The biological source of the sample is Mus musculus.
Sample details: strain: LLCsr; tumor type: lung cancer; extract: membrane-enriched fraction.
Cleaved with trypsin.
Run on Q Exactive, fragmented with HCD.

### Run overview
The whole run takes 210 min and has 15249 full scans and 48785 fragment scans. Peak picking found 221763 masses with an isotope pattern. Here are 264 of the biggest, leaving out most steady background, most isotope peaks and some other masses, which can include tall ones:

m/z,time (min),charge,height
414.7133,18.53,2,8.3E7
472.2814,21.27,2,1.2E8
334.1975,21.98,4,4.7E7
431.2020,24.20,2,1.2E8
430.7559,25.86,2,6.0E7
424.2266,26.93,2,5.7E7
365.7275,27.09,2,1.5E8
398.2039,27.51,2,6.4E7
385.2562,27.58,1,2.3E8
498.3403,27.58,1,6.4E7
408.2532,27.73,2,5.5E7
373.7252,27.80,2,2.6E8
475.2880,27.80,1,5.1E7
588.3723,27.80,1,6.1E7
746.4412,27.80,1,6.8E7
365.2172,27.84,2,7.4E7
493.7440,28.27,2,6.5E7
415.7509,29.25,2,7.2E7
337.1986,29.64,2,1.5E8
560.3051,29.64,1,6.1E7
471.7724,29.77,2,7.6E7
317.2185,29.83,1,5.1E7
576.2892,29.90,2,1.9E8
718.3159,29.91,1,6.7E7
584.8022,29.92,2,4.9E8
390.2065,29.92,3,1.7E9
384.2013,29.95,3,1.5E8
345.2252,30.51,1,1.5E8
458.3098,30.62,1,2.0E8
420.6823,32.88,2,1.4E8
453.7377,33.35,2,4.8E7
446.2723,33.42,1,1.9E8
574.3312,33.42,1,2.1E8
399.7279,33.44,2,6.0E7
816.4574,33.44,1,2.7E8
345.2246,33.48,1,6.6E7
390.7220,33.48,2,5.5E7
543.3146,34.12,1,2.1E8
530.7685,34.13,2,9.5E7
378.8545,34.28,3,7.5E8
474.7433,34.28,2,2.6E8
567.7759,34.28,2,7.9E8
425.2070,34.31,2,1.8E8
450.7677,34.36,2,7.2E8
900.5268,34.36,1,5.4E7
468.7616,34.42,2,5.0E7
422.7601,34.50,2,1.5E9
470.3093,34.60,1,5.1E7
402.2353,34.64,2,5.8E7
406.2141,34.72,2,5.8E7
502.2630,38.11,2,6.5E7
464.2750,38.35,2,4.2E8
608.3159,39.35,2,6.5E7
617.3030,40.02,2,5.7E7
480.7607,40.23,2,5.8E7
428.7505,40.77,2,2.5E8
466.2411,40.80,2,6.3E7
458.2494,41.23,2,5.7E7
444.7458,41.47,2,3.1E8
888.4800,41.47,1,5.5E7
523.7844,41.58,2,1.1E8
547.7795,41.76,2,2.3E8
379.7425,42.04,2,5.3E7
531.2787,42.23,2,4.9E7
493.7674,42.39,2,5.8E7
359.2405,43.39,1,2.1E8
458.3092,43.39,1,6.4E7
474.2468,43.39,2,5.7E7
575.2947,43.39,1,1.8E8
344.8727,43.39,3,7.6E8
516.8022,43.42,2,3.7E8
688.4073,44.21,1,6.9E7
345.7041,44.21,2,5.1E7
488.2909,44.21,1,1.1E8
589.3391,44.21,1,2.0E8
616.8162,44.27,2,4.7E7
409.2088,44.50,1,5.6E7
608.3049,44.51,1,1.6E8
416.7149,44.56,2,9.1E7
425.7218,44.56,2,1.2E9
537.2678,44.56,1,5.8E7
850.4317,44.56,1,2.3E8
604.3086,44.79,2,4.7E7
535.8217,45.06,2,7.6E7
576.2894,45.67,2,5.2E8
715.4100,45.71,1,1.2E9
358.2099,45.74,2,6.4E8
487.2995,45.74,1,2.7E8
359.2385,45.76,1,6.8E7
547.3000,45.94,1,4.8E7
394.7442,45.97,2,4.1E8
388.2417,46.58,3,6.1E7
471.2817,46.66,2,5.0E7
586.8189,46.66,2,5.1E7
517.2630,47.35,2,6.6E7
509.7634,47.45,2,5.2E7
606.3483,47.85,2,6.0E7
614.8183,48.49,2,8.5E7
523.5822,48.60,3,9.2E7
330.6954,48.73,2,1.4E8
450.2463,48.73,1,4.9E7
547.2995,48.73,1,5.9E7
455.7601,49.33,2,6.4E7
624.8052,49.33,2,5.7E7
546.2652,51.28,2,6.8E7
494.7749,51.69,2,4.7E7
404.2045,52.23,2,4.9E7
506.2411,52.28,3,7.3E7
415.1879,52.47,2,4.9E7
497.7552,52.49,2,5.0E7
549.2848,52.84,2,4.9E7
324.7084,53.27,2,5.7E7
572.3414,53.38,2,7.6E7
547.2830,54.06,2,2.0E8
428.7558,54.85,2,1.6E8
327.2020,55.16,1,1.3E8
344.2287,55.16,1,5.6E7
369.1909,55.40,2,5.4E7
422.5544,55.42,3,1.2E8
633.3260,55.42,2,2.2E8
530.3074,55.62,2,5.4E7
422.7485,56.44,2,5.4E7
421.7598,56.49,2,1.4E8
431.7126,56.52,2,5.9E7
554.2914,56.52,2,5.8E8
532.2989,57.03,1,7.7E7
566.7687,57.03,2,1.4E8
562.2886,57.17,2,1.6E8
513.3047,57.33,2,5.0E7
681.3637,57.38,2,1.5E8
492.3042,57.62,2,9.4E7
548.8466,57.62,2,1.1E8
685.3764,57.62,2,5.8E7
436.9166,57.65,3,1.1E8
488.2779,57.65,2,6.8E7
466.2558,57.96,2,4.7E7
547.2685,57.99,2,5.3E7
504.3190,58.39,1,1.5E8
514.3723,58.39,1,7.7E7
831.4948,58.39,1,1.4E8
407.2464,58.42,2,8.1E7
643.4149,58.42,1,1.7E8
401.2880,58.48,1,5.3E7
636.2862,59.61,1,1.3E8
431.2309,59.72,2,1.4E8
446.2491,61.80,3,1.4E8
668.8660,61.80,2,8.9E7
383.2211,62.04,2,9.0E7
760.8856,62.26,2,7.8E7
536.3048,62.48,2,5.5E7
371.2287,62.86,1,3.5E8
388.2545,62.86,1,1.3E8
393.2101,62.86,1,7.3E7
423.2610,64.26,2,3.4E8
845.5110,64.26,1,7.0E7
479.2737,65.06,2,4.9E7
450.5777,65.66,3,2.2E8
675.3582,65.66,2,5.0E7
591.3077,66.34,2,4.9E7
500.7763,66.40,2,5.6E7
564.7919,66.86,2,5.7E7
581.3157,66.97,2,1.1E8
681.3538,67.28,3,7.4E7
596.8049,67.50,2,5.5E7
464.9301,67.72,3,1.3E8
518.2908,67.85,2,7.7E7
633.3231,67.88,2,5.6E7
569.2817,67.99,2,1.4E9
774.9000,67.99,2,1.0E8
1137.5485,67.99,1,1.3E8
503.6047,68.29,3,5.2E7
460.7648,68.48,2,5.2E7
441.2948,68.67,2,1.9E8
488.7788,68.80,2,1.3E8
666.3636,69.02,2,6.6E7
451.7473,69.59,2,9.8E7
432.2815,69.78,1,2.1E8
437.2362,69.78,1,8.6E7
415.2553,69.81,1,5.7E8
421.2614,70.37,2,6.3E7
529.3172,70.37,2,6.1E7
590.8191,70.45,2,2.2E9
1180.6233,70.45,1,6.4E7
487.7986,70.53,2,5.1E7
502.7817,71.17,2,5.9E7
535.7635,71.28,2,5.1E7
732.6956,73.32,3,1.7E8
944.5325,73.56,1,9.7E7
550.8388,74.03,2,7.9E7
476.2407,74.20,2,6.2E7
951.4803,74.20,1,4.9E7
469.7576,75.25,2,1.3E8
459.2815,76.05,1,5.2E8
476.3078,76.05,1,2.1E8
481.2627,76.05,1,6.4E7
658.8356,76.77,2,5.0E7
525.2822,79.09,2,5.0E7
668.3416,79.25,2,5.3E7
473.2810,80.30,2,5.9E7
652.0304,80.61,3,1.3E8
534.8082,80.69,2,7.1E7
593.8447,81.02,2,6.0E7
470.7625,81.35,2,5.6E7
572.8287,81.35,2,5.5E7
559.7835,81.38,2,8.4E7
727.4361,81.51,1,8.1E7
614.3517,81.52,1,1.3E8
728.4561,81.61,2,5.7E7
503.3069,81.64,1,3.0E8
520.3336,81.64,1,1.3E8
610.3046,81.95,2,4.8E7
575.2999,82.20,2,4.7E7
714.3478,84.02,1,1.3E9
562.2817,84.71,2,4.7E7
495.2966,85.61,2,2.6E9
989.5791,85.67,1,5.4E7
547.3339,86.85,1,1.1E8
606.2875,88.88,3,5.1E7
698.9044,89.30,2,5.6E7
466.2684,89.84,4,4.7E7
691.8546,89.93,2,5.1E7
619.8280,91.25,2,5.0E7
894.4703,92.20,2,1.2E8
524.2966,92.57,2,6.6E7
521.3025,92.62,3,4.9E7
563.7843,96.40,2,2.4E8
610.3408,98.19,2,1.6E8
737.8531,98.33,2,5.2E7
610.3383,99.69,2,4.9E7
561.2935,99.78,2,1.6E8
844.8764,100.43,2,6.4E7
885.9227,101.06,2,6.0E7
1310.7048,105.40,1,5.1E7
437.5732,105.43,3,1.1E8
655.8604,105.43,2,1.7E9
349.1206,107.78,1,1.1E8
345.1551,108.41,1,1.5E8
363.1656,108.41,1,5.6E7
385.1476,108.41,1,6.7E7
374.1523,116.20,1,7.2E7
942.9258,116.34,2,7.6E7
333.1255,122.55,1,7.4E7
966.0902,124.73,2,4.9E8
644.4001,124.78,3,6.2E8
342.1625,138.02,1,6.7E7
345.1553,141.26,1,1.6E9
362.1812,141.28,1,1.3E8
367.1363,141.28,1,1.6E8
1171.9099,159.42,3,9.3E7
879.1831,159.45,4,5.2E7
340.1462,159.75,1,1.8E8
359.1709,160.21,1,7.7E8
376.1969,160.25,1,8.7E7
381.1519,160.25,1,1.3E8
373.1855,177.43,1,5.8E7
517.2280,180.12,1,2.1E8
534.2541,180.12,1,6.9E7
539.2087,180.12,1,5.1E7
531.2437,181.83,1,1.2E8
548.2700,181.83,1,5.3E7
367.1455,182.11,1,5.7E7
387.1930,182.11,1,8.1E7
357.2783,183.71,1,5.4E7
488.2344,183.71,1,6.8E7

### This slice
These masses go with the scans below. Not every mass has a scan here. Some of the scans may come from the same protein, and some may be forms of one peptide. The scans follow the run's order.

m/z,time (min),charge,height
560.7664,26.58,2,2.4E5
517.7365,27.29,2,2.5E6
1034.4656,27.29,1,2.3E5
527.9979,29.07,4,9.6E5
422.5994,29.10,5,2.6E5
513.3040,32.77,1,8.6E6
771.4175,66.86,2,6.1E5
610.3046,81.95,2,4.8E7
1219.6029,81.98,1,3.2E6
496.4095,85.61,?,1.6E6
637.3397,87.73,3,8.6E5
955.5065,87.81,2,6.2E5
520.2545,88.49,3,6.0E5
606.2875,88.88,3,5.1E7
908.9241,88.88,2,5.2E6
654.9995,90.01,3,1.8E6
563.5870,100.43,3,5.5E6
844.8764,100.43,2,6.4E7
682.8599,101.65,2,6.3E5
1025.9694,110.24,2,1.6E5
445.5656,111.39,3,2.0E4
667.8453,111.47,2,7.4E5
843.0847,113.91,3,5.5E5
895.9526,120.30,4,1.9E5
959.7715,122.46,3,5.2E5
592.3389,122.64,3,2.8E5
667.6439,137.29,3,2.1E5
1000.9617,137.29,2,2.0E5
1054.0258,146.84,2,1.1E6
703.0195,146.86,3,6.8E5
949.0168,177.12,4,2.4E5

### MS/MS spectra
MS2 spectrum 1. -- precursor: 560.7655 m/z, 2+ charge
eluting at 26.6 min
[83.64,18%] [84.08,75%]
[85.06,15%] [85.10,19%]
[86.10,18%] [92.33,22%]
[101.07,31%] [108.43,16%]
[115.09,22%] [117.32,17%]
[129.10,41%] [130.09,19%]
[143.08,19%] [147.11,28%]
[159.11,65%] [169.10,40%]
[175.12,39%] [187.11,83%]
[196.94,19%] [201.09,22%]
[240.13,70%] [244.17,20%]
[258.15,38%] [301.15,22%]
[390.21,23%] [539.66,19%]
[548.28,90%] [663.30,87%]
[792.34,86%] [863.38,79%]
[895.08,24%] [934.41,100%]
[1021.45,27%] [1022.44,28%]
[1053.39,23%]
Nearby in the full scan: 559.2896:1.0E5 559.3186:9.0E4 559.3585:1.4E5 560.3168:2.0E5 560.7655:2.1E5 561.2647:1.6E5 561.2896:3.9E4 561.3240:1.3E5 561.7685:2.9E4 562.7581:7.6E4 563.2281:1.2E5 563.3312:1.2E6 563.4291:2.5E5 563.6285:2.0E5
Sequence: VSAAEDSASQR
Confidence: confident
Alternatives: none close
Source protein: Probable ATP-dependent RNA helicase DDX56 (Ddx56, Q9D0R4)
Fragment assignments: 934.41 is y9; 548.28 is y5; 663.30 is y6; 792.34 is y7; 187.11 is b2; 863.38 is y8; 240.13 is b3-H2O; 159.11 is a2; 169.10 is b2-H2O; 175.12 is y1; 258.15 is b3; 101.07 is imm Q; 1021.45 is y10; 390.21 is y3; 115.09 is int AA-CO; 201.09 is int AE; 143.08 is int AA

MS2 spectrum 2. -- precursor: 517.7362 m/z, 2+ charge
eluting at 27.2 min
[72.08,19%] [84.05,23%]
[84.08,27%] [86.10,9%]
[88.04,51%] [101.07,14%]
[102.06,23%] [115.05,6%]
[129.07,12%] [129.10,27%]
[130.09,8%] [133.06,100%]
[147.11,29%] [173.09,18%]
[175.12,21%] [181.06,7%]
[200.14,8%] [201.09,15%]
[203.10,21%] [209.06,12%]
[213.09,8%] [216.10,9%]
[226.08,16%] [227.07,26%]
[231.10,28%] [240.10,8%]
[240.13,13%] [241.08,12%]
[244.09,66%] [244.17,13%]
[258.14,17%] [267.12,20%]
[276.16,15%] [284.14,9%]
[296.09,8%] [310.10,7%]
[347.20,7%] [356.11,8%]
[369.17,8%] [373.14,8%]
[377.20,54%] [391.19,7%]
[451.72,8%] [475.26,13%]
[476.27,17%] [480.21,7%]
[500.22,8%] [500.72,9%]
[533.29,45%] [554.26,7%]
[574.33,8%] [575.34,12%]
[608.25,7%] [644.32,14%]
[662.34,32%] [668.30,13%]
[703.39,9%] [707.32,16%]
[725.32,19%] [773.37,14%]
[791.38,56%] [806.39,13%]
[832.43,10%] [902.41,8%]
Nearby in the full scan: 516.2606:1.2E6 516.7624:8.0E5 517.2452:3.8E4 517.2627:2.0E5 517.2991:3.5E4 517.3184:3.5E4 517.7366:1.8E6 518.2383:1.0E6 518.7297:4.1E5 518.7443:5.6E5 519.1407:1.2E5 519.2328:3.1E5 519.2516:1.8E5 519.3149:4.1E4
Sequence: DQEEGVTEK
Confidence: confident
Alternatives: none close
Source protein: Metal cation symporter ZIP14 (Slc39a14, Q75N73)
Fragment assignments: 244.09 is b2; 791.38 is y7; 377.20 is y3; 88.04 is a1; 533.29 is y5; 662.34 is y6; 147.11 is y1; 231.10 is int TE; 129.10 is y1-H2O; 84.08 is imm K-NH3; 227.07 is b2-NH3; 102.06 is imm E; 84.05 is imm E-H2O; 203.10 is int TE-CO; 72.08 is imm V; 476.27 is y4; 258.14 is y2-H2O; 226.08 is b2-H2O; 276.16 is y2; 101.07 is imm Q; 644.32 is y6-H2O; 773.37 is y7-H2O; 216.10 is a2; 213.09 is int TE-H2O; 130.09 is y1-NH3; 373.14 is b3; 356.11 is b3-NH3; 902.41 is y8-NH3

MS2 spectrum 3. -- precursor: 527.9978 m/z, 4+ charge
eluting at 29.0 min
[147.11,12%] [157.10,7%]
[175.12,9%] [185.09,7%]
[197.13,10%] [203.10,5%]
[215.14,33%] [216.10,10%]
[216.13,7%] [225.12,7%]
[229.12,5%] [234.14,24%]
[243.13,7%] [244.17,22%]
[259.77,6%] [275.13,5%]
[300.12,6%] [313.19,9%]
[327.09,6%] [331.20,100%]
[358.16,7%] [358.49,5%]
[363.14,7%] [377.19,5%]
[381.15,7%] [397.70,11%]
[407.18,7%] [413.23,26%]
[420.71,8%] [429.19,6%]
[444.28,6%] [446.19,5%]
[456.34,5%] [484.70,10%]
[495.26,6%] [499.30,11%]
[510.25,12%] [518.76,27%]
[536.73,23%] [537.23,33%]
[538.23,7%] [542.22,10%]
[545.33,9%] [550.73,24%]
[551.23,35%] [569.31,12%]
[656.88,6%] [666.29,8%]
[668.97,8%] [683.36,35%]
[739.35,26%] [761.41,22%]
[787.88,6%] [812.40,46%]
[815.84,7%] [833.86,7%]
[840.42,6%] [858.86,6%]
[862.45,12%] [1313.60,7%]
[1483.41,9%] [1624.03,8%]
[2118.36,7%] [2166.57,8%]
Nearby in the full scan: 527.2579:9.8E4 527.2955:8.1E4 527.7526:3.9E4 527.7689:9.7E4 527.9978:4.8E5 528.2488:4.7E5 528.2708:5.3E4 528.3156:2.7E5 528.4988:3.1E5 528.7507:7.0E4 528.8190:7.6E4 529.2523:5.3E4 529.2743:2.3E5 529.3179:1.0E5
Sequence: NEHHHGHNHFTSETLPSK
Confidence: confident
Alternatives: none close
Source protein: Metal cation symporter ZIP14 (Slc39a14, Q75N73)
Fragment assignments: 331.20 is y3; 550.73 is b9++; 234.14 is y2; 761.41 is y7; 147.11 is y1; 862.45 is y8; 542.22 is b9-NH3++; 216.10 is a2; 313.19 is y3-H2O; 545.33 is y5; 157.10 is y3-H2O++; 381.15 is b3; 216.13 is y2-H2O; 363.14 is b3-H2O; 787.88 is y14-NH3++; 444.28 is y4; 446.19 is int HGHN

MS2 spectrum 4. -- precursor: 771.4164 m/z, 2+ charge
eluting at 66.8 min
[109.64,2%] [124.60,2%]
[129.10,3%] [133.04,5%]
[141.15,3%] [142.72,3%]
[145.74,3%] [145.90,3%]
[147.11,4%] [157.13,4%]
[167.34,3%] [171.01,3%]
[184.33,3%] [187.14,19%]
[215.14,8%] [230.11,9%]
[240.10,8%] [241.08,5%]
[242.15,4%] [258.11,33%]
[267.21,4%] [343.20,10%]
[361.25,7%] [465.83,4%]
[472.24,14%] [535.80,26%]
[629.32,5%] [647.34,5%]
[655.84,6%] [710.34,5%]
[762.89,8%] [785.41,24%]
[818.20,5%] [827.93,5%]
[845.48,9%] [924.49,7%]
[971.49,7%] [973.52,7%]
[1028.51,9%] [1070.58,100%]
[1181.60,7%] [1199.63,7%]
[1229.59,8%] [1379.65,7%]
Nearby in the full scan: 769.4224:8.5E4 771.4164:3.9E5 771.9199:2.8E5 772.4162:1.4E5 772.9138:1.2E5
Sequence: TLQEPGAGAQEVTLK
Confidence: confident
Alternatives: none close
Source protein: Family with sequence similarity 171, member A1 (Fam171a1, A2ATK9)
Fragment assignments: 1070.58 is y11; 258.11 is int QE; 535.80 is y11++; 187.14 is a2; 472.24 is b4; 343.20 is b3; 230.11 is int QE-CO; 845.48 is y8; 240.10 is int QE-H2O; 215.14 is b2; 1199.63 is y12; 361.25 is y3; 655.84 is y13-NH3++; 147.11 is y1; 129.10 is y1-H2O
Probable co-eluting peptide: LAQSNGWGVMVSHR, 2+, precursor 771.38. Ions: 629.32 is y5; 785.41 is y7; 971.49 is y8; 1028.51 is y9; 1229.59 is y11

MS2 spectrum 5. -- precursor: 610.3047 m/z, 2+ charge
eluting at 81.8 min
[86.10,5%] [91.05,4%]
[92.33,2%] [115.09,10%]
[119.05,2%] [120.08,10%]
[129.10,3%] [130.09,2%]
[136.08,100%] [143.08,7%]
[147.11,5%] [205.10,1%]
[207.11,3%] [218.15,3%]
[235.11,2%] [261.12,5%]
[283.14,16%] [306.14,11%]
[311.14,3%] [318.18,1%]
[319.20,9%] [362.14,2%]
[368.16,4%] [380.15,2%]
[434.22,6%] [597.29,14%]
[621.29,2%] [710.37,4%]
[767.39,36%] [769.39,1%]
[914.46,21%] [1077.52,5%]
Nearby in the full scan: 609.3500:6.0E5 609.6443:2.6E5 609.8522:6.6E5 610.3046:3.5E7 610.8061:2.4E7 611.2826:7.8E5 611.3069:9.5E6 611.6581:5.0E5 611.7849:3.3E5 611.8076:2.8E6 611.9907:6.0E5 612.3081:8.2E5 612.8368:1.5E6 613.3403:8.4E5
Sequence: AAYFGIYDTAK
Confidence: confident
Alternatives: none close
Source protein: ADP/ATP translocase 2 (Slc25a5, P51881)
Fragment assignments: 136.08 is imm Y; 767.39 is y7; 914.46 is y8; 283.14 is int YF-CO; 597.29 is y5; 306.14 is b3; 120.08 is imm F; 115.09 is a2; 319.20 is y3; 143.08 is b2; 434.22 is y4; 1077.52 is y9; 86.10 is imm L/I; 147.11 is y1; 710.37 is y6; 368.16 is int YFG; 129.10 is y1-H2O; 311.14 is int YF; 207.11 is int AY-CO; 218.15 is y2; 380.15 is int YDT; 130.09 is y1-NH3; 362.14 is int YDT-H2O; 235.11 is int AY; 318.18 is int FGI; 205.10 is int FG

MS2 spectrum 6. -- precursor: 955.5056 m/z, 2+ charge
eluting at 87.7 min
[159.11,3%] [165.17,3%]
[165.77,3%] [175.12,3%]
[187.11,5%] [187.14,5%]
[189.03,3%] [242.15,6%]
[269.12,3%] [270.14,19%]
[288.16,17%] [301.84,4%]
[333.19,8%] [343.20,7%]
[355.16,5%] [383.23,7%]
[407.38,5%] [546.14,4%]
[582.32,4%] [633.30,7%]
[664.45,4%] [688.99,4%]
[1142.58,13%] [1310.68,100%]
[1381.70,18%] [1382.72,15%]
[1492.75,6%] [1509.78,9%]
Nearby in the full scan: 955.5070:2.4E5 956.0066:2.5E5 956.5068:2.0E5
Sequence: SVTIQAPAGEPLLANDSAR
Confidence: confident
Alternatives: none close
Source protein: Vang-like protein 1 (Vangl1, Q80Z96)
Fragment assignments: 1310.68 is y13; 270.14 is b3-H2O; 1381.70 is y14; 288.16 is b3; 1142.58 is y11; 1509.78 is y15; 333.19 is y3; 383.23 is b4-H2O; 343.20 is int TIQ; 633.30 is y6; 242.15 is int IQ; 1492.75 is y15-NH3; 355.16 is int PAGE; 187.11 is b2; 582.32 is b6-H2O; 175.12 is y1; 159.11 is a2

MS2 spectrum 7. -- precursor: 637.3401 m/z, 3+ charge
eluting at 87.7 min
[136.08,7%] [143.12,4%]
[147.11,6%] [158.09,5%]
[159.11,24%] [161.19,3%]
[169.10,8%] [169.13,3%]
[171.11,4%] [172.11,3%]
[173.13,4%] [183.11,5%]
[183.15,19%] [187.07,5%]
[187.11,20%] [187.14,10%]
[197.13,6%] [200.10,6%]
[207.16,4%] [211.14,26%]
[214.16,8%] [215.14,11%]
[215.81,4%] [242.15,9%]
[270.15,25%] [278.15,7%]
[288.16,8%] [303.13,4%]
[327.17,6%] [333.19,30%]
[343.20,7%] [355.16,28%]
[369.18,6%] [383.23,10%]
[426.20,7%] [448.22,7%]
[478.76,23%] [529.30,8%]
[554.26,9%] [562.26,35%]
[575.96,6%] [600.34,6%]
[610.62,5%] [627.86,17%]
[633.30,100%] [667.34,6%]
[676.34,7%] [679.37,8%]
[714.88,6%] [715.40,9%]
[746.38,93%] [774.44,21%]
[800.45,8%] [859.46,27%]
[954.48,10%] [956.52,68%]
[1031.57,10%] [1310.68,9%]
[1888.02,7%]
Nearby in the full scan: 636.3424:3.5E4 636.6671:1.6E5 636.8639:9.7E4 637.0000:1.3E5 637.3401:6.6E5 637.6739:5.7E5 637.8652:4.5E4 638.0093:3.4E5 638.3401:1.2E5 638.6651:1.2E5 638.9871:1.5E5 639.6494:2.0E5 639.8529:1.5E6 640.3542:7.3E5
Same neutral mass as scan 6, in a different charge state and at about the same time. Shared peaks include that scan's b2, b3, y3, y6 and y13.
Sequence: SVTIQAPAGEPLLANDSAR
Confidence: confident
Alternatives: none close
Source protein: Vang-like protein 1 (Vangl1, Q80Z96)
Fragment assignments: 633.30 is y6; 746.38 is y7; 956.52 is y9; 562.26 is y5; 333.19 is y3; 355.16 is int PAGE; 859.46 is y8; 211.14 is int PL; 270.15 is b3-H2O; 159.11 is a2; 478.76 is y9++; 187.11 is b2; 183.15 is int PL-CO; 215.14 is int TI; 383.23 is b4-H2O; 187.14 is int TI-CO; 1310.68 is y13; 242.15 is int IQ; 679.37 is b7-H2O; 169.10 is b2-H2O; 214.16 is int IQ-CO; 529.30 is b5; 288.16 is b3; 343.20 is int TIQ; 448.22 is y4; 600.34 is b6; 200.10 is int QA; 197.13 is int TI-H2O; 158.09 is y1-NH3; 187.07 is int GE; 172.11 is int QA-CO

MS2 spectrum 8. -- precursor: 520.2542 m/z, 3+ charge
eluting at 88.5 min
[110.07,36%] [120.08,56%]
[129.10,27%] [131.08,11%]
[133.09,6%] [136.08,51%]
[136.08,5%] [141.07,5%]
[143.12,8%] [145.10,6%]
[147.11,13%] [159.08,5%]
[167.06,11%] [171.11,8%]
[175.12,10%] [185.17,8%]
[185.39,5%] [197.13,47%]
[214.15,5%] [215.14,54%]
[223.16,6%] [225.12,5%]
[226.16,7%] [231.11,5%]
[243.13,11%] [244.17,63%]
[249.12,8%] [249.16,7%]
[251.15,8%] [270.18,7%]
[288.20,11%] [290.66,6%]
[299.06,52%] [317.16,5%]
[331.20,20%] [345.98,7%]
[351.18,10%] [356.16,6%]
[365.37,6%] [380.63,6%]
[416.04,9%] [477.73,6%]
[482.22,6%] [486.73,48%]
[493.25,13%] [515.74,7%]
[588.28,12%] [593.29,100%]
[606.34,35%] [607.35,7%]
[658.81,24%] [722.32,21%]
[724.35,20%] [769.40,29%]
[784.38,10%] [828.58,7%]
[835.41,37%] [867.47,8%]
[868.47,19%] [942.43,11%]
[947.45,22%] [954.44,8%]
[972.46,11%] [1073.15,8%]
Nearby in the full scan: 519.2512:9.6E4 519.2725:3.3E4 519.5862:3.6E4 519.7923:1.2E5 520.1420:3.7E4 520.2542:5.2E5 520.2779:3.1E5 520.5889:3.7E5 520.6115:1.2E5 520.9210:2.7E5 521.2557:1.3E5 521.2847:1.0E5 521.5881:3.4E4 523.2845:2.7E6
Sequence: ELMGGVHLEMMSPK
Confidence: confident
Alternatives: none close
Source protein: Family with sequence similarity 171, member A1 (Fam171a1, A2ATK9)
Fragment assignments: 244.17 is y2; 215.14 is a2; 486.73 is y8++; 835.41 is y7; 110.07 is imm H; 129.10 is y1-H2O; 658.81 is y12++; 722.32 is y6; 331.20 is y3; 724.35 is b7; 147.11 is y1; 243.13 is b2; 972.46 is y8; 351.18 is int GGVH; 251.15 is int HL; 226.16 is y2-H2O; 356.16 is b3-H2O; 223.16 is int HL-CO; 477.73 is y8-H2O++; 225.12 is b2-H2O
Probable co-eluting peptide: GLVYIFNGR, 2+, precursor 519.79. Ions: 171.11 is b2; 175.12 is y1; 270.18 is b3; 493.25 is y4; 606.34 is y5; 769.40 is y6; 868.47 is y7

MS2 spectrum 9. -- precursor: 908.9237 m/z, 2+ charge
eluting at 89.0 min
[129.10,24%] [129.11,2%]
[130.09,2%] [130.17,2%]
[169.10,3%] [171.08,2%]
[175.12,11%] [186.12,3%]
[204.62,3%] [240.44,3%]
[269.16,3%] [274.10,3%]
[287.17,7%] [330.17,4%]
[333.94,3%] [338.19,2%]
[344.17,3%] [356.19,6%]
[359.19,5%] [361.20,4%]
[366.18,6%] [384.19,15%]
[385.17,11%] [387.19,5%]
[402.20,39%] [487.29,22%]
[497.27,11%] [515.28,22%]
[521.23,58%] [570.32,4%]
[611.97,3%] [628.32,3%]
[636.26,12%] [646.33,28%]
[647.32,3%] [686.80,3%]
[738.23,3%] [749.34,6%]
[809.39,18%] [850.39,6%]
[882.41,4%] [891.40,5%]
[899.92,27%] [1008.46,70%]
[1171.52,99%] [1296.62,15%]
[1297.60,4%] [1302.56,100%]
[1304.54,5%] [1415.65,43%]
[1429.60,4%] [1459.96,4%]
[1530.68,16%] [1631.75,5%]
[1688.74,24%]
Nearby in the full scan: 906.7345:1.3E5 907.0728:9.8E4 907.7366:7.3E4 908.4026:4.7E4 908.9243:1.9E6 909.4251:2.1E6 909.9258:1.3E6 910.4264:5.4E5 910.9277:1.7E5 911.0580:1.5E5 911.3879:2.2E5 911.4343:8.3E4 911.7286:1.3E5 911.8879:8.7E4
Sequence: KGTDIMYTGTLDC[+57.0215]WR
Confidence: confident
Alternatives: none close
Source protein: ADP/ATP translocase 2 (Slc25a5, P51881)
Fragment assignments: 1302.56 is y10; 1171.52 is y9; 1008.46 is y8; 521.23 is y3; 1415.65 is y11; 402.20 is b4; 646.33 is b6; 899.92 is parent-H2O++; 1688.74 is y14; 487.29 is a5; 515.28 is b5; 809.39 is b7; 1530.68 is y12; 1296.62 is b12; 384.19 is b4-H2O; 636.26 is y4; 385.17 is b4-NH3; 497.27 is b5-H2O; 175.12 is y1; 287.17 is b3; 850.39 is y6; 749.34 is y5; 387.19 is int GTDI; 361.20 is y2; 330.17 is int TDI; 169.10 is b2-NH3; 186.12 is b2; 628.32 is b6-H2O; 269.16 is b3-H2O; 274.10 is int GTD; 344.17 is y2-NH3

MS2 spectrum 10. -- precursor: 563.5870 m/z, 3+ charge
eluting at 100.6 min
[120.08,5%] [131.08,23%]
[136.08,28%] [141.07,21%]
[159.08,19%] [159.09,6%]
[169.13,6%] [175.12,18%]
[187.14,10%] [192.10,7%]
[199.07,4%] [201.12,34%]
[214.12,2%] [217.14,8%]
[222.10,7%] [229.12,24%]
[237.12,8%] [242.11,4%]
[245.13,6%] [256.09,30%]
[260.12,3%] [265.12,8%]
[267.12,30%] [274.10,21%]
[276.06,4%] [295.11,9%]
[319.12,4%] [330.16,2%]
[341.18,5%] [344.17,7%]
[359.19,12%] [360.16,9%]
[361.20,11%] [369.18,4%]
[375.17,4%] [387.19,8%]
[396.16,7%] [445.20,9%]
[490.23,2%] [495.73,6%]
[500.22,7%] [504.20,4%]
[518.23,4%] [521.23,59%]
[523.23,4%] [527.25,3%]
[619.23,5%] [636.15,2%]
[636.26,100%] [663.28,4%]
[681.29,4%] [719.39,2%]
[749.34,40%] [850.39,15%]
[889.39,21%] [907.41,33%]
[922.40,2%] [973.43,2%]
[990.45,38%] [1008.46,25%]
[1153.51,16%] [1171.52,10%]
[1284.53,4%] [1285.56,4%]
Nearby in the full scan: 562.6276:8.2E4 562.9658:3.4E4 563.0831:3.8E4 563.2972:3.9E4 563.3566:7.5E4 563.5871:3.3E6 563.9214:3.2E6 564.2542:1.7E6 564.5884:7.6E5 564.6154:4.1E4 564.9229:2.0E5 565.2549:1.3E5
Relative to scan 9, the neutral mass is about 128.09 Da lighter. The peaks in common include that scan's y1, y2, y3, y4, y5, y6, y8 and y9. Shifted by that mass: that scan's b3 to 159.08 (b2 here), b4 to 274.10 (b3 here), b5 to 387.19 (b4 here), b6 to 518.23 (b5 here), b7 to 681.29 (b6 here).
Sequence: GTDIMYTGTLDC[+57.0215]WR
Confidence: confident
Alternatives: none close
Source protein: ADP/ATP translocase 2 (Slc25a5, P51881)
Fragment assignments: 636.26 is y4; 521.23 is y3; 749.34 is y5; 990.45 is y8-H2O; 201.12 is int DI-CO; 907.41 is y7; 267.12 is int MY-CO; 256.09 is b3-H2O; 136.08 is imm Y; 1008.46 is y8; 229.12 is int DI; 131.08 is a2; 141.07 is b2-H2O; 274.10 is b3; 889.39 is y7-H2O; 159.08 is b2; 175.12 is y1; 1153.51 is y9-H2O; 850.39 is y6; 359.19 is a4; 361.20 is y2; 1171.52 is y9; 360.16 is int DIM; 295.11 is int MY; 445.20 is y7-H2O++; 265.12 is int YT; 217.14 is int IM-CO; 237.12 is int YT-CO; 387.19 is b4; 344.17 is y2-NH3; 396.16 is int MYT; 500.22 is b5-H2O; 159.09 is imm W; 245.13 is int IM; 495.73 is y8-H2O++; 619.23 is y4-NH3; 276.06 is int DC[+57.0215]; 663.28 is b6-H2O; 523.23 is int DIMY; 375.17 is y5++; 518.23 is b5; 681.29 is b6; 504.20 is y3-NH3; 242.11 is int TGT-H2O; 369.18 is b4-H2O; 260.12 is int TGT; 490.23 is a5; 922.40 is b9-H2O; 330.16 is int TDI

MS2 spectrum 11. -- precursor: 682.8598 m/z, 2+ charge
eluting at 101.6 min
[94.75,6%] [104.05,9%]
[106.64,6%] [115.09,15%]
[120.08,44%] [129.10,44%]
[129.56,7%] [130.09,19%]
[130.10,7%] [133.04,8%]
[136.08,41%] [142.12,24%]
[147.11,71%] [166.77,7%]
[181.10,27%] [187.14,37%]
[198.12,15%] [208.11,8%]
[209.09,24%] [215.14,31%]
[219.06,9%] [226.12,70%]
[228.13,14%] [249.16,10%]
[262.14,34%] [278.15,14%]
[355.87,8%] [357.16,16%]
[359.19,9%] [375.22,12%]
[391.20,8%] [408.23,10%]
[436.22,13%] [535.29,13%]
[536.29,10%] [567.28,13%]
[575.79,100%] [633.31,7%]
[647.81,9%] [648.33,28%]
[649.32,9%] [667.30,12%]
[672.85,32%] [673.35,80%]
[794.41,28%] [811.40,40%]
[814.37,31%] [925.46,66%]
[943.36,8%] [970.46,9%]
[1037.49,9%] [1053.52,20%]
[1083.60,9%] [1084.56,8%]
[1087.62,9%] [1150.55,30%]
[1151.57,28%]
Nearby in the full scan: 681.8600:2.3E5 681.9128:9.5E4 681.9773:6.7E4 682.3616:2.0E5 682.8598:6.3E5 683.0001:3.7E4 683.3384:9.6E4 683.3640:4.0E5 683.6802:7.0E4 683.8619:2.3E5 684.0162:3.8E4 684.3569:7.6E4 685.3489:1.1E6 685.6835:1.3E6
Sequence: LTPQMFQQLMK
Confidence: confident
Alternatives: none close
Source protein: Eukaryotic translation initiation factor 4 gamma 1 (Eif4g1, Q6NZJ6)
Fragment assignments: 575.79 is y9++; 147.11 is y1; 925.46 is y7; 129.10 is y1-H2O; 120.08 is imm F; 187.14 is a2; 215.14 is b2; 794.41 is y6; 1053.52 is y8; 130.09 is y1-NH3; 357.16 is int PQM; 278.15 is y2; 567.28 is y9-NH3++; 104.05 is imm M

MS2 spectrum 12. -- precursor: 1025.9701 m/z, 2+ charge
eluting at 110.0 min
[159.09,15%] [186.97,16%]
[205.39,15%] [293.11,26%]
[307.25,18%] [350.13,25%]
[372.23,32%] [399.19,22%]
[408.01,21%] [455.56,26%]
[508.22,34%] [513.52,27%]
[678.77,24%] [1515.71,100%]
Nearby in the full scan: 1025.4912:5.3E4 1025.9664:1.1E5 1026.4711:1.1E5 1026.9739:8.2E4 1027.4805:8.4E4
Sequence: YEGWPEVVEMEGC[+57.0215]IPQK
Confidence: fairly confident
Alternatives: none close
Source protein: Protein FAM3C (Fam3c, Q91VU0)
Fragment assignments: 1515.71 is y13; 372.23 is y3; 293.11 is b2; 350.13 is b3; 159.09 is imm W

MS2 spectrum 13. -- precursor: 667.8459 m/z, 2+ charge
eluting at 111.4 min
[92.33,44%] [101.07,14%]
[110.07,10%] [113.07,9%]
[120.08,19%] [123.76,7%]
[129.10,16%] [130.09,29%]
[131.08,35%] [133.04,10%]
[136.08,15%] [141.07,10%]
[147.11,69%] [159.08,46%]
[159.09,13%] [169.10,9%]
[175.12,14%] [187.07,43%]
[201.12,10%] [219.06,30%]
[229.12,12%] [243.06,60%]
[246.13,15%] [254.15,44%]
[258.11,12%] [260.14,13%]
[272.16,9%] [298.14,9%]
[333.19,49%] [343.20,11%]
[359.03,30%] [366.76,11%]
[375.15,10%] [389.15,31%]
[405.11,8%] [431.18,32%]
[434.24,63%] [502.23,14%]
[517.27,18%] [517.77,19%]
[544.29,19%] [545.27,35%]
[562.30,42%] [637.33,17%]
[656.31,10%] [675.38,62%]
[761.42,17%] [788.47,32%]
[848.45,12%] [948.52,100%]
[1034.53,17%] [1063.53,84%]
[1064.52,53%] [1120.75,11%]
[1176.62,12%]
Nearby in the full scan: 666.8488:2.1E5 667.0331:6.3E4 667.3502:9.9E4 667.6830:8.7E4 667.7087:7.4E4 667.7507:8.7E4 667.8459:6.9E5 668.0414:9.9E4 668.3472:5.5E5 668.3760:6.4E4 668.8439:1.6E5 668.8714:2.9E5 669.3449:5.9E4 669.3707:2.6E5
Sequence: GTLDC[+57.0215]LLQTWK
Confidence: confident
Alternatives: none close
Source protein: Kidney mitochondrial carrier protein 1 (Slc25a30, Q9CR58)
Fragment assignments: 1063.53 is y8; 147.11 is y1; 434.24 is y3; 675.38 is y5; 333.19 is y2; 159.08 is b2; 254.15 is b3-H2O; 562.30 is y4; 545.27 is y4-NH3; 131.08 is a2; 788.47 is y6; 389.15 is int LDC[+57.0215]; 130.09 is y1-NH3; 544.29 is y4-H2O; 129.10 is y1-H2O; 502.23 is int LDC[+57.0215]L; 101.07 is imm Q; 159.09 is imm W; 1176.62 is y9; 229.12 is int LD; 343.20 is int LQT; 201.12 is int LD-CO; 141.07 is b2-H2O; 133.04 is imm C(cam); 272.16 is b3

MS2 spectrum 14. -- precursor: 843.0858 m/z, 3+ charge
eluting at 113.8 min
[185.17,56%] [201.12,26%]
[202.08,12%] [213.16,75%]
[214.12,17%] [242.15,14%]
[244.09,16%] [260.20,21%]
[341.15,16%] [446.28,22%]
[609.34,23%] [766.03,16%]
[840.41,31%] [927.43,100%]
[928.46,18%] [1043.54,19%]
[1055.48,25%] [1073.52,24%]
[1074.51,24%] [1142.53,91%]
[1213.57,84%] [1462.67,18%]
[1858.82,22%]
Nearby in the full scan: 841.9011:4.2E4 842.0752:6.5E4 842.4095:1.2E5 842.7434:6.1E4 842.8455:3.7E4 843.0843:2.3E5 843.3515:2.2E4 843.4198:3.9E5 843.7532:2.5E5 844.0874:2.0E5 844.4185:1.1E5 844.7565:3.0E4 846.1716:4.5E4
Sequence: VIVNSMSVQDLQASQSAC[+57.0215]YWLK
Confidence: fairly confident
Alternatives: none close
Source protein: Metal cation symporter ZIP14 (Slc39a14, Q75N73)
Fragment assignments: 927.43 is y7; 1142.53 is y9; 1213.57 is y10; 213.16 is b2; 185.17 is a2; 840.41 is y6; 1055.48 is y8; 1073.52 is b10; 609.34 is y4; 446.28 is y3; 260.20 is y2; 214.12 is int VN; 244.09 is int QD; 242.15 is int LQ; 202.08 is int NS

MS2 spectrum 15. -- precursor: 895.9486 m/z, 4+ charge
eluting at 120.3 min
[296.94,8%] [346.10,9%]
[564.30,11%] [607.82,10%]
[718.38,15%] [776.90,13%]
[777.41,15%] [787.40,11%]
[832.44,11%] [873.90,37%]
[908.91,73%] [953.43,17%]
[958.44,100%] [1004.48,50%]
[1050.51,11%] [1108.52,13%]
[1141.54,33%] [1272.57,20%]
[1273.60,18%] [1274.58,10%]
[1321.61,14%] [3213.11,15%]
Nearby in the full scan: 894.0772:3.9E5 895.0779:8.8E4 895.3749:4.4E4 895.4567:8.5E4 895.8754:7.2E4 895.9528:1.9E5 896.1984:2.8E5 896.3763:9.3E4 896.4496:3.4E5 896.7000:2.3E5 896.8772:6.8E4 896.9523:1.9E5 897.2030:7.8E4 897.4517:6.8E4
Sequence: LPVKPVIGGSSSEDDAIVADASSLMHGDNPGLEFR
Confidence: fairly confident
Alternatives: none close
Source protein: Adhesion G protein-coupled receptor L2 (Adgrl2, Q8JZZ7)
Fragment assignments: 958.44 is y18++; 908.91 is y17++; 1004.48 is y9; 1141.54 is y10; 1272.57 is y11; 1273.60 is y24++; 718.38 is y6; 776.90 is b16++; 564.30 is y4; 1050.51 is y20++; 832.44 is y7

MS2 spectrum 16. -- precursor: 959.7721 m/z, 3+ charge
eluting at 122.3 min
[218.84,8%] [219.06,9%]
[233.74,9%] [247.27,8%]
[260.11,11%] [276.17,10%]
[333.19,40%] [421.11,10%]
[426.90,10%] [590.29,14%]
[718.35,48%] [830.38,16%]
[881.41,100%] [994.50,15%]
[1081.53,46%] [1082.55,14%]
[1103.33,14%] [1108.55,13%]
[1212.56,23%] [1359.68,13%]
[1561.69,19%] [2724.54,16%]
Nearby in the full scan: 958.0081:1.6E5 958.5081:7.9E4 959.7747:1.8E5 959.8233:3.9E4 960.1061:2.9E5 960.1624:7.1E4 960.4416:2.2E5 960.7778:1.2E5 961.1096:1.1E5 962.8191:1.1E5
Sequence: MQAQNSAVQGGMIDSFMSIYQQEGTR
Confidence: fairly confident
Alternatives: none close
Source protein: Kidney mitochondrial carrier protein 1 (Slc25a30, Q9CR58)
Fragment assignments: 881.41 is y7; 718.35 is y6; 1081.53 is y9; 333.19 is y3; 1212.56 is y10; 1561.69 is y13; 830.38 is b8; 994.50 is y8; 590.29 is y5; 260.11 is b2; 276.17 is y2

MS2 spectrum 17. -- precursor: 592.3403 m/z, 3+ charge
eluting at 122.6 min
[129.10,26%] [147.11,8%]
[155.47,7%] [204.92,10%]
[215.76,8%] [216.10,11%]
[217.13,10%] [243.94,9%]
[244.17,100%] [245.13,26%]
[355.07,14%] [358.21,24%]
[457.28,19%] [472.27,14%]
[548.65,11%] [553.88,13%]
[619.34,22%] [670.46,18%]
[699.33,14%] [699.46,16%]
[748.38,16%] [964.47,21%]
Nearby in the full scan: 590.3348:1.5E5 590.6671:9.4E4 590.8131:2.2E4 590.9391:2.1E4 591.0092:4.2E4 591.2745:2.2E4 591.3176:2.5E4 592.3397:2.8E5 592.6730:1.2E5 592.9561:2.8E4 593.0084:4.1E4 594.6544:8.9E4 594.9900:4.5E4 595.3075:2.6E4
Sequence: KIPFIVLSEEFIDPK
Confidence: fairly confident
Alternatives: none close
Source protein: Vang-like protein 1 (Vangl1, Q80Z96)
Fragment assignments: 244.17 is y2; 129.10 is y1-H2O; 245.13 is int PF; 358.21 is int IPF; 619.34 is y5; 964.47 is y8; 457.28 is int PFIV; 748.38 is y6; 472.27 is y4; 217.13 is int PF-CO; 147.11 is y1

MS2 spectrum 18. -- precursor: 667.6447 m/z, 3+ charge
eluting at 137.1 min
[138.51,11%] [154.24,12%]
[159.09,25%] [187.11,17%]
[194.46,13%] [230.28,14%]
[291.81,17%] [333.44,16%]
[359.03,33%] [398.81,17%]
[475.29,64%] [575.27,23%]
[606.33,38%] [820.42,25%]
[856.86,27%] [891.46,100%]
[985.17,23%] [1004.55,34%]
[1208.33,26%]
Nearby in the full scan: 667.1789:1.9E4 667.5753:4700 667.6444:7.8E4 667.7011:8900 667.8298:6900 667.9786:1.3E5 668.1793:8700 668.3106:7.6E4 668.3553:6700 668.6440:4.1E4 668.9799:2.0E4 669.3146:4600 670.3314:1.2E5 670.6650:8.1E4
Sequence: EGMYDGSWALADVMSQLK
Confidence: fairly confident
Alternatives: none close
Source protein: Probable ATP-dependent RNA helicase DDX27 (Ddx27, Q921N6)
Fragment assignments: 891.46 is y8; 475.29 is y4; 606.33 is y5; 1004.55 is y9; 820.42 is y7; 159.09 is imm W

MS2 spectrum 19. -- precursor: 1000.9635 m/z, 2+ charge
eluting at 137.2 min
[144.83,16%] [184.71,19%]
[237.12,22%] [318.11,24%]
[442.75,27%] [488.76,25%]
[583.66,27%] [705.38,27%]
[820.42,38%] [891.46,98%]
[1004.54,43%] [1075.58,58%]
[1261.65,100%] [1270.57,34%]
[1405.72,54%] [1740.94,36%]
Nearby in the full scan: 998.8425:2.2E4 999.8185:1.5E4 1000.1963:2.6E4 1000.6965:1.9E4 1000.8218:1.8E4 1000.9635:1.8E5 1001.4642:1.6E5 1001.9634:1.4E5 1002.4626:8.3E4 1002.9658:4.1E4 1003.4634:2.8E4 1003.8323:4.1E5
The same neutral mass as scan 18, in a different charge state and at about the same time. Shared peaks include scan 18's y7, y8 and y9.
Sequence: EGMYDGSWALADVMSQLK
Confidence: fairly confident
Alternatives: none close
Source protein: Probable ATP-dependent RNA helicase DDX27 (Ddx27, Q921N6)
Fragment assignments: 1261.65 is y11; 891.46 is y8; 1075.58 is y10; 1405.72 is y13; 1004.54 is y9; 820.42 is y7; 705.38 is y6; 318.11 is b3

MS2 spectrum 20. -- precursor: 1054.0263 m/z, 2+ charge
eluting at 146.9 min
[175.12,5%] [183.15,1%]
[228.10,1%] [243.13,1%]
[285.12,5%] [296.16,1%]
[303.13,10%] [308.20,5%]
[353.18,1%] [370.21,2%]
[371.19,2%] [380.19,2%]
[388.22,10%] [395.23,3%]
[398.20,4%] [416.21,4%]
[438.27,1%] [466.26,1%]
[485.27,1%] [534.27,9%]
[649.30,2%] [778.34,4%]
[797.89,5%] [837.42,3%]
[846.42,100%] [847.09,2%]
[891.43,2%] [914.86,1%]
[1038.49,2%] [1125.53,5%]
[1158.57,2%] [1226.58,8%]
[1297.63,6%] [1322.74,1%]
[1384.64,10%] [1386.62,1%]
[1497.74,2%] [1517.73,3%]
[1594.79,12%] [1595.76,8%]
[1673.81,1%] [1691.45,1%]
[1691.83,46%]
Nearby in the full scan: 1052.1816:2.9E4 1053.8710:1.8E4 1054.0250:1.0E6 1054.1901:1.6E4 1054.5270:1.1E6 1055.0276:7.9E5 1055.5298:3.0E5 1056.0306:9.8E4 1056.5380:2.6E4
Sequence: SSAGLPPLSATSFLEDLMDR
Confidence: confident
Alternatives: none close
Source protein: Metal cation symporter ZIP14 (Slc39a14, Q75N73)
Fragment assignments: 846.42 is y15++; 1691.83 is y15; 1594.79 is y14; 1384.64 is y12; 388.22 is a5; 303.13 is b4; 534.27 is y4; 1226.58 is y10; 308.20 is int LPP; 1125.53 is y9; 175.12 is y1; 285.12 is b4-H2O; 797.89 is y14++; 416.21 is b5; 778.34 is y6; 398.20 is b5-H2O; 837.42 is y15-H2O++; 395.23 is int PPLS; 1497.74 is y13; 649.30 is y5; 1038.49 is y8; 891.43 is y7; 1673.81 is y15-H2O; 228.10 is b3-H2O; 243.13 is int LE; 466.26 is int PPLSA

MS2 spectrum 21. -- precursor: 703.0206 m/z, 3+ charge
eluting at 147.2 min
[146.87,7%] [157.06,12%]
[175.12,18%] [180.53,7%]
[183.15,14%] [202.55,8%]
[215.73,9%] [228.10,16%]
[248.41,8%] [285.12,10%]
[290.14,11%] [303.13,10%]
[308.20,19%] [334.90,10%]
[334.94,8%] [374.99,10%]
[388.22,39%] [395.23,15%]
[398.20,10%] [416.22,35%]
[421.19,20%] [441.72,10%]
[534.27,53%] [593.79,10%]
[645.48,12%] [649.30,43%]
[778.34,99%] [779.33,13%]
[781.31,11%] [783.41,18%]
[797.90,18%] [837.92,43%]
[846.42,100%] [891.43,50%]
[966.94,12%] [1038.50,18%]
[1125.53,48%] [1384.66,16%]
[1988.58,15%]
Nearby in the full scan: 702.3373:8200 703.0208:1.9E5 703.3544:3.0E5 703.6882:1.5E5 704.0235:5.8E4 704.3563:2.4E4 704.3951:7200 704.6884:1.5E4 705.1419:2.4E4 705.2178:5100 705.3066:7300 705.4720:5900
The same neutral mass as scan 20, at another charge and at about the same time. The peaks in common include that scan's y5, y6, y7, y8, y9, y12, y14++ and y15++.
Sequence: SSAGLPPLSATSFLEDLMDR
Confidence: confident
Alternatives: none close
Source protein: Metal cation symporter ZIP14 (Slc39a14, Q75N73)
Fragment assignments: 846.42 is y15++; 778.34 is y6; 534.27 is y4; 891.43 is y7; 1125.53 is y9; 837.92 is y15-NH3++; 649.30 is y5; 388.22 is a5; 416.22 is b5; 421.19 is y3; 308.20 is int LPP; 175.12 is y1; 797.90 is y14++; 1038.50 is y8; 228.10 is b3-H2O; 1384.66 is y12; 395.23 is int PPLS; 157.06 is b2-H2O; 290.14 is y2; 303.13 is b4; 398.20 is b5-H2O; 285.12 is b4-H2O

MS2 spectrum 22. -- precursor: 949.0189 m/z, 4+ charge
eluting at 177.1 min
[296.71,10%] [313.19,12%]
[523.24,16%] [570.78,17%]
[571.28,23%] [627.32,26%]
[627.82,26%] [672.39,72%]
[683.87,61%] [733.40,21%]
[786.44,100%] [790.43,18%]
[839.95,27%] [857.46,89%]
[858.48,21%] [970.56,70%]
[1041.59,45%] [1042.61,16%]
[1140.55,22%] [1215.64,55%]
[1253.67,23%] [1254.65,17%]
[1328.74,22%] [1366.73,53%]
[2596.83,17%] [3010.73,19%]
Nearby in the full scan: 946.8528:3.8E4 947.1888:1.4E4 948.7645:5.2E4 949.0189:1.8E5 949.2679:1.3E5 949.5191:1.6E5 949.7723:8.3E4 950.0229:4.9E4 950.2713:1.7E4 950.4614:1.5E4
Sequence: LAVERPEDETLLVNVVC[+57.0215]GILSGVISSAIANPTDVLK isolated at M+1
Confidence: fairly confident
Alternatives: none close
Source protein: Kidney mitochondrial carrier protein 1 (Slc25a30, Q9CR58)
Fragment assignments: 786.44 is y7; 857.46 is y8; 672.39 is y6; 970.56 is y9; 683.87 is b12++; 1215.64 is y12; 1366.73 is b12; 1041.59 is y10; 839.95 is b15++; 627.82 is b11++ M+1; 627.32 is b11++; 571.28 is b10++ M+1; 1328.74 is y13; 1140.55 is b10; 733.40 is b13++; 790.43 is b14++; 570.78 is b10++; 313.19 is int VNV

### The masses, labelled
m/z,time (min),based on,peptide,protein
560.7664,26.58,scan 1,VSAAEDSASQR,Ddx56
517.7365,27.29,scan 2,DQEEGVTEK,Slc39a14
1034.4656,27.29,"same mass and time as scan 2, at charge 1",DQEEGVTEK,Slc39a14
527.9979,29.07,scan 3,NEHHHGHNHFTSETLPSK,Slc39a14
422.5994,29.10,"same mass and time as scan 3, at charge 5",NEHHHGHNHFTSETLPSK,Slc39a14
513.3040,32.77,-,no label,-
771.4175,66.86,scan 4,TLQEPGAGAQEVTLK,Fam171a1
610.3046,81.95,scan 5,AAYFGIYDTAK,Slc25a5
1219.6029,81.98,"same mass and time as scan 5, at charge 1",AAYFGIYDTAK,Slc25a5
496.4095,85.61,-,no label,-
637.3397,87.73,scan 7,SVTIQAPAGEPLLANDSAR,Vangl1
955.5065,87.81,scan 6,SVTIQAPAGEPLLANDSAR,Vangl1
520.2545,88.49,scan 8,ELMGGVHLEMMSPK,Fam171a1
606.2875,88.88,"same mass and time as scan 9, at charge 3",KGTDIMYTGTLDC[+57.0215]WR,Slc25a5
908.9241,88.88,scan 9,KGTDIMYTGTLDC[+57.0215]WR,Slc25a5
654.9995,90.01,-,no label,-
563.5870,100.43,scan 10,GTDIMYTGTLDC[+57.0215]WR,Slc25a5
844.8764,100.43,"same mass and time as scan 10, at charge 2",GTDIMYTGTLDC[+57.0215]WR,Slc25a5
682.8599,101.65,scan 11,LTPQMFQQLMK,Eif4g1
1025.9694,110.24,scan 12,YEGWPEVVEMEGC[+57.0215]IPQK,Fam3c
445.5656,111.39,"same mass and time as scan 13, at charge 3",GTLDC[+57.0215]LLQTWK,Slc25a30
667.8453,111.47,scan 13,GTLDC[+57.0215]LLQTWK,Slc25a30
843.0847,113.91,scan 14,VIVNSMSVQDLQASQSAC[+57.0215]YWLK,Slc39a14
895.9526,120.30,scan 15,LPVKPVIGGSSSEDDAIVADASSLMHGDNPGLEFR,Adgrl2
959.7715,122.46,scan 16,MQAQNSAVQGGMIDSFMSIYQQEGTR,Slc25a30
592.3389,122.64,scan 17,KIPFIVLSEEFIDPK,Vangl1
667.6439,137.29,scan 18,EGMYDGSWALADVMSQLK,Ddx27
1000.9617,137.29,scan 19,EGMYDGSWALADVMSQLK,Ddx27
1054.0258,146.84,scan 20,SSAGLPPLSATSFLEDLMDR,Slc39a14
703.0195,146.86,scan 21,SSAGLPPLSATSFLEDLMDR,Slc39a14
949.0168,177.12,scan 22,LAVERPEDETLLVNVVC[+57.0215]GILSGVISSAIANPTDVLK isolated at M+1,Slc25a30

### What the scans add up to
- Scans 2, 3, 14, 20 and 21: 4 peptides of Metal cation symporter ZIP14 (Slc39a14, Q75N73). These scans cover residues 29-48, 246-263, 265-273 and 302-323 of its 489 residues.
- Scans 4 and 8: 2 peptides of Family with sequence similarity 171, member A1 (Fam171a1, A2ATK9). These scans cover residues 23-37 and 392-405 of its 892 residues.
- Scans 5, 9 and 10: 3 peptides of ADP/ATP translocase 2 (Slc25a5, P51881). These scans cover residues 189-199 and 245-259 of its 298 residues.
- Scans 6, 7 and 17: 2 peptides of Vang-like protein 1 (Vangl1, Q80Z96). These scans cover residues 45-63 and 498-512 of its 526 residues.
- Scans 13, 16 and 22: 3 peptides of Kidney mitochondrial carrier protein 1 (Slc25a30, Q9CR58). These scans cover residues 96-131, 134-159 and 244-254 of its 291 residues.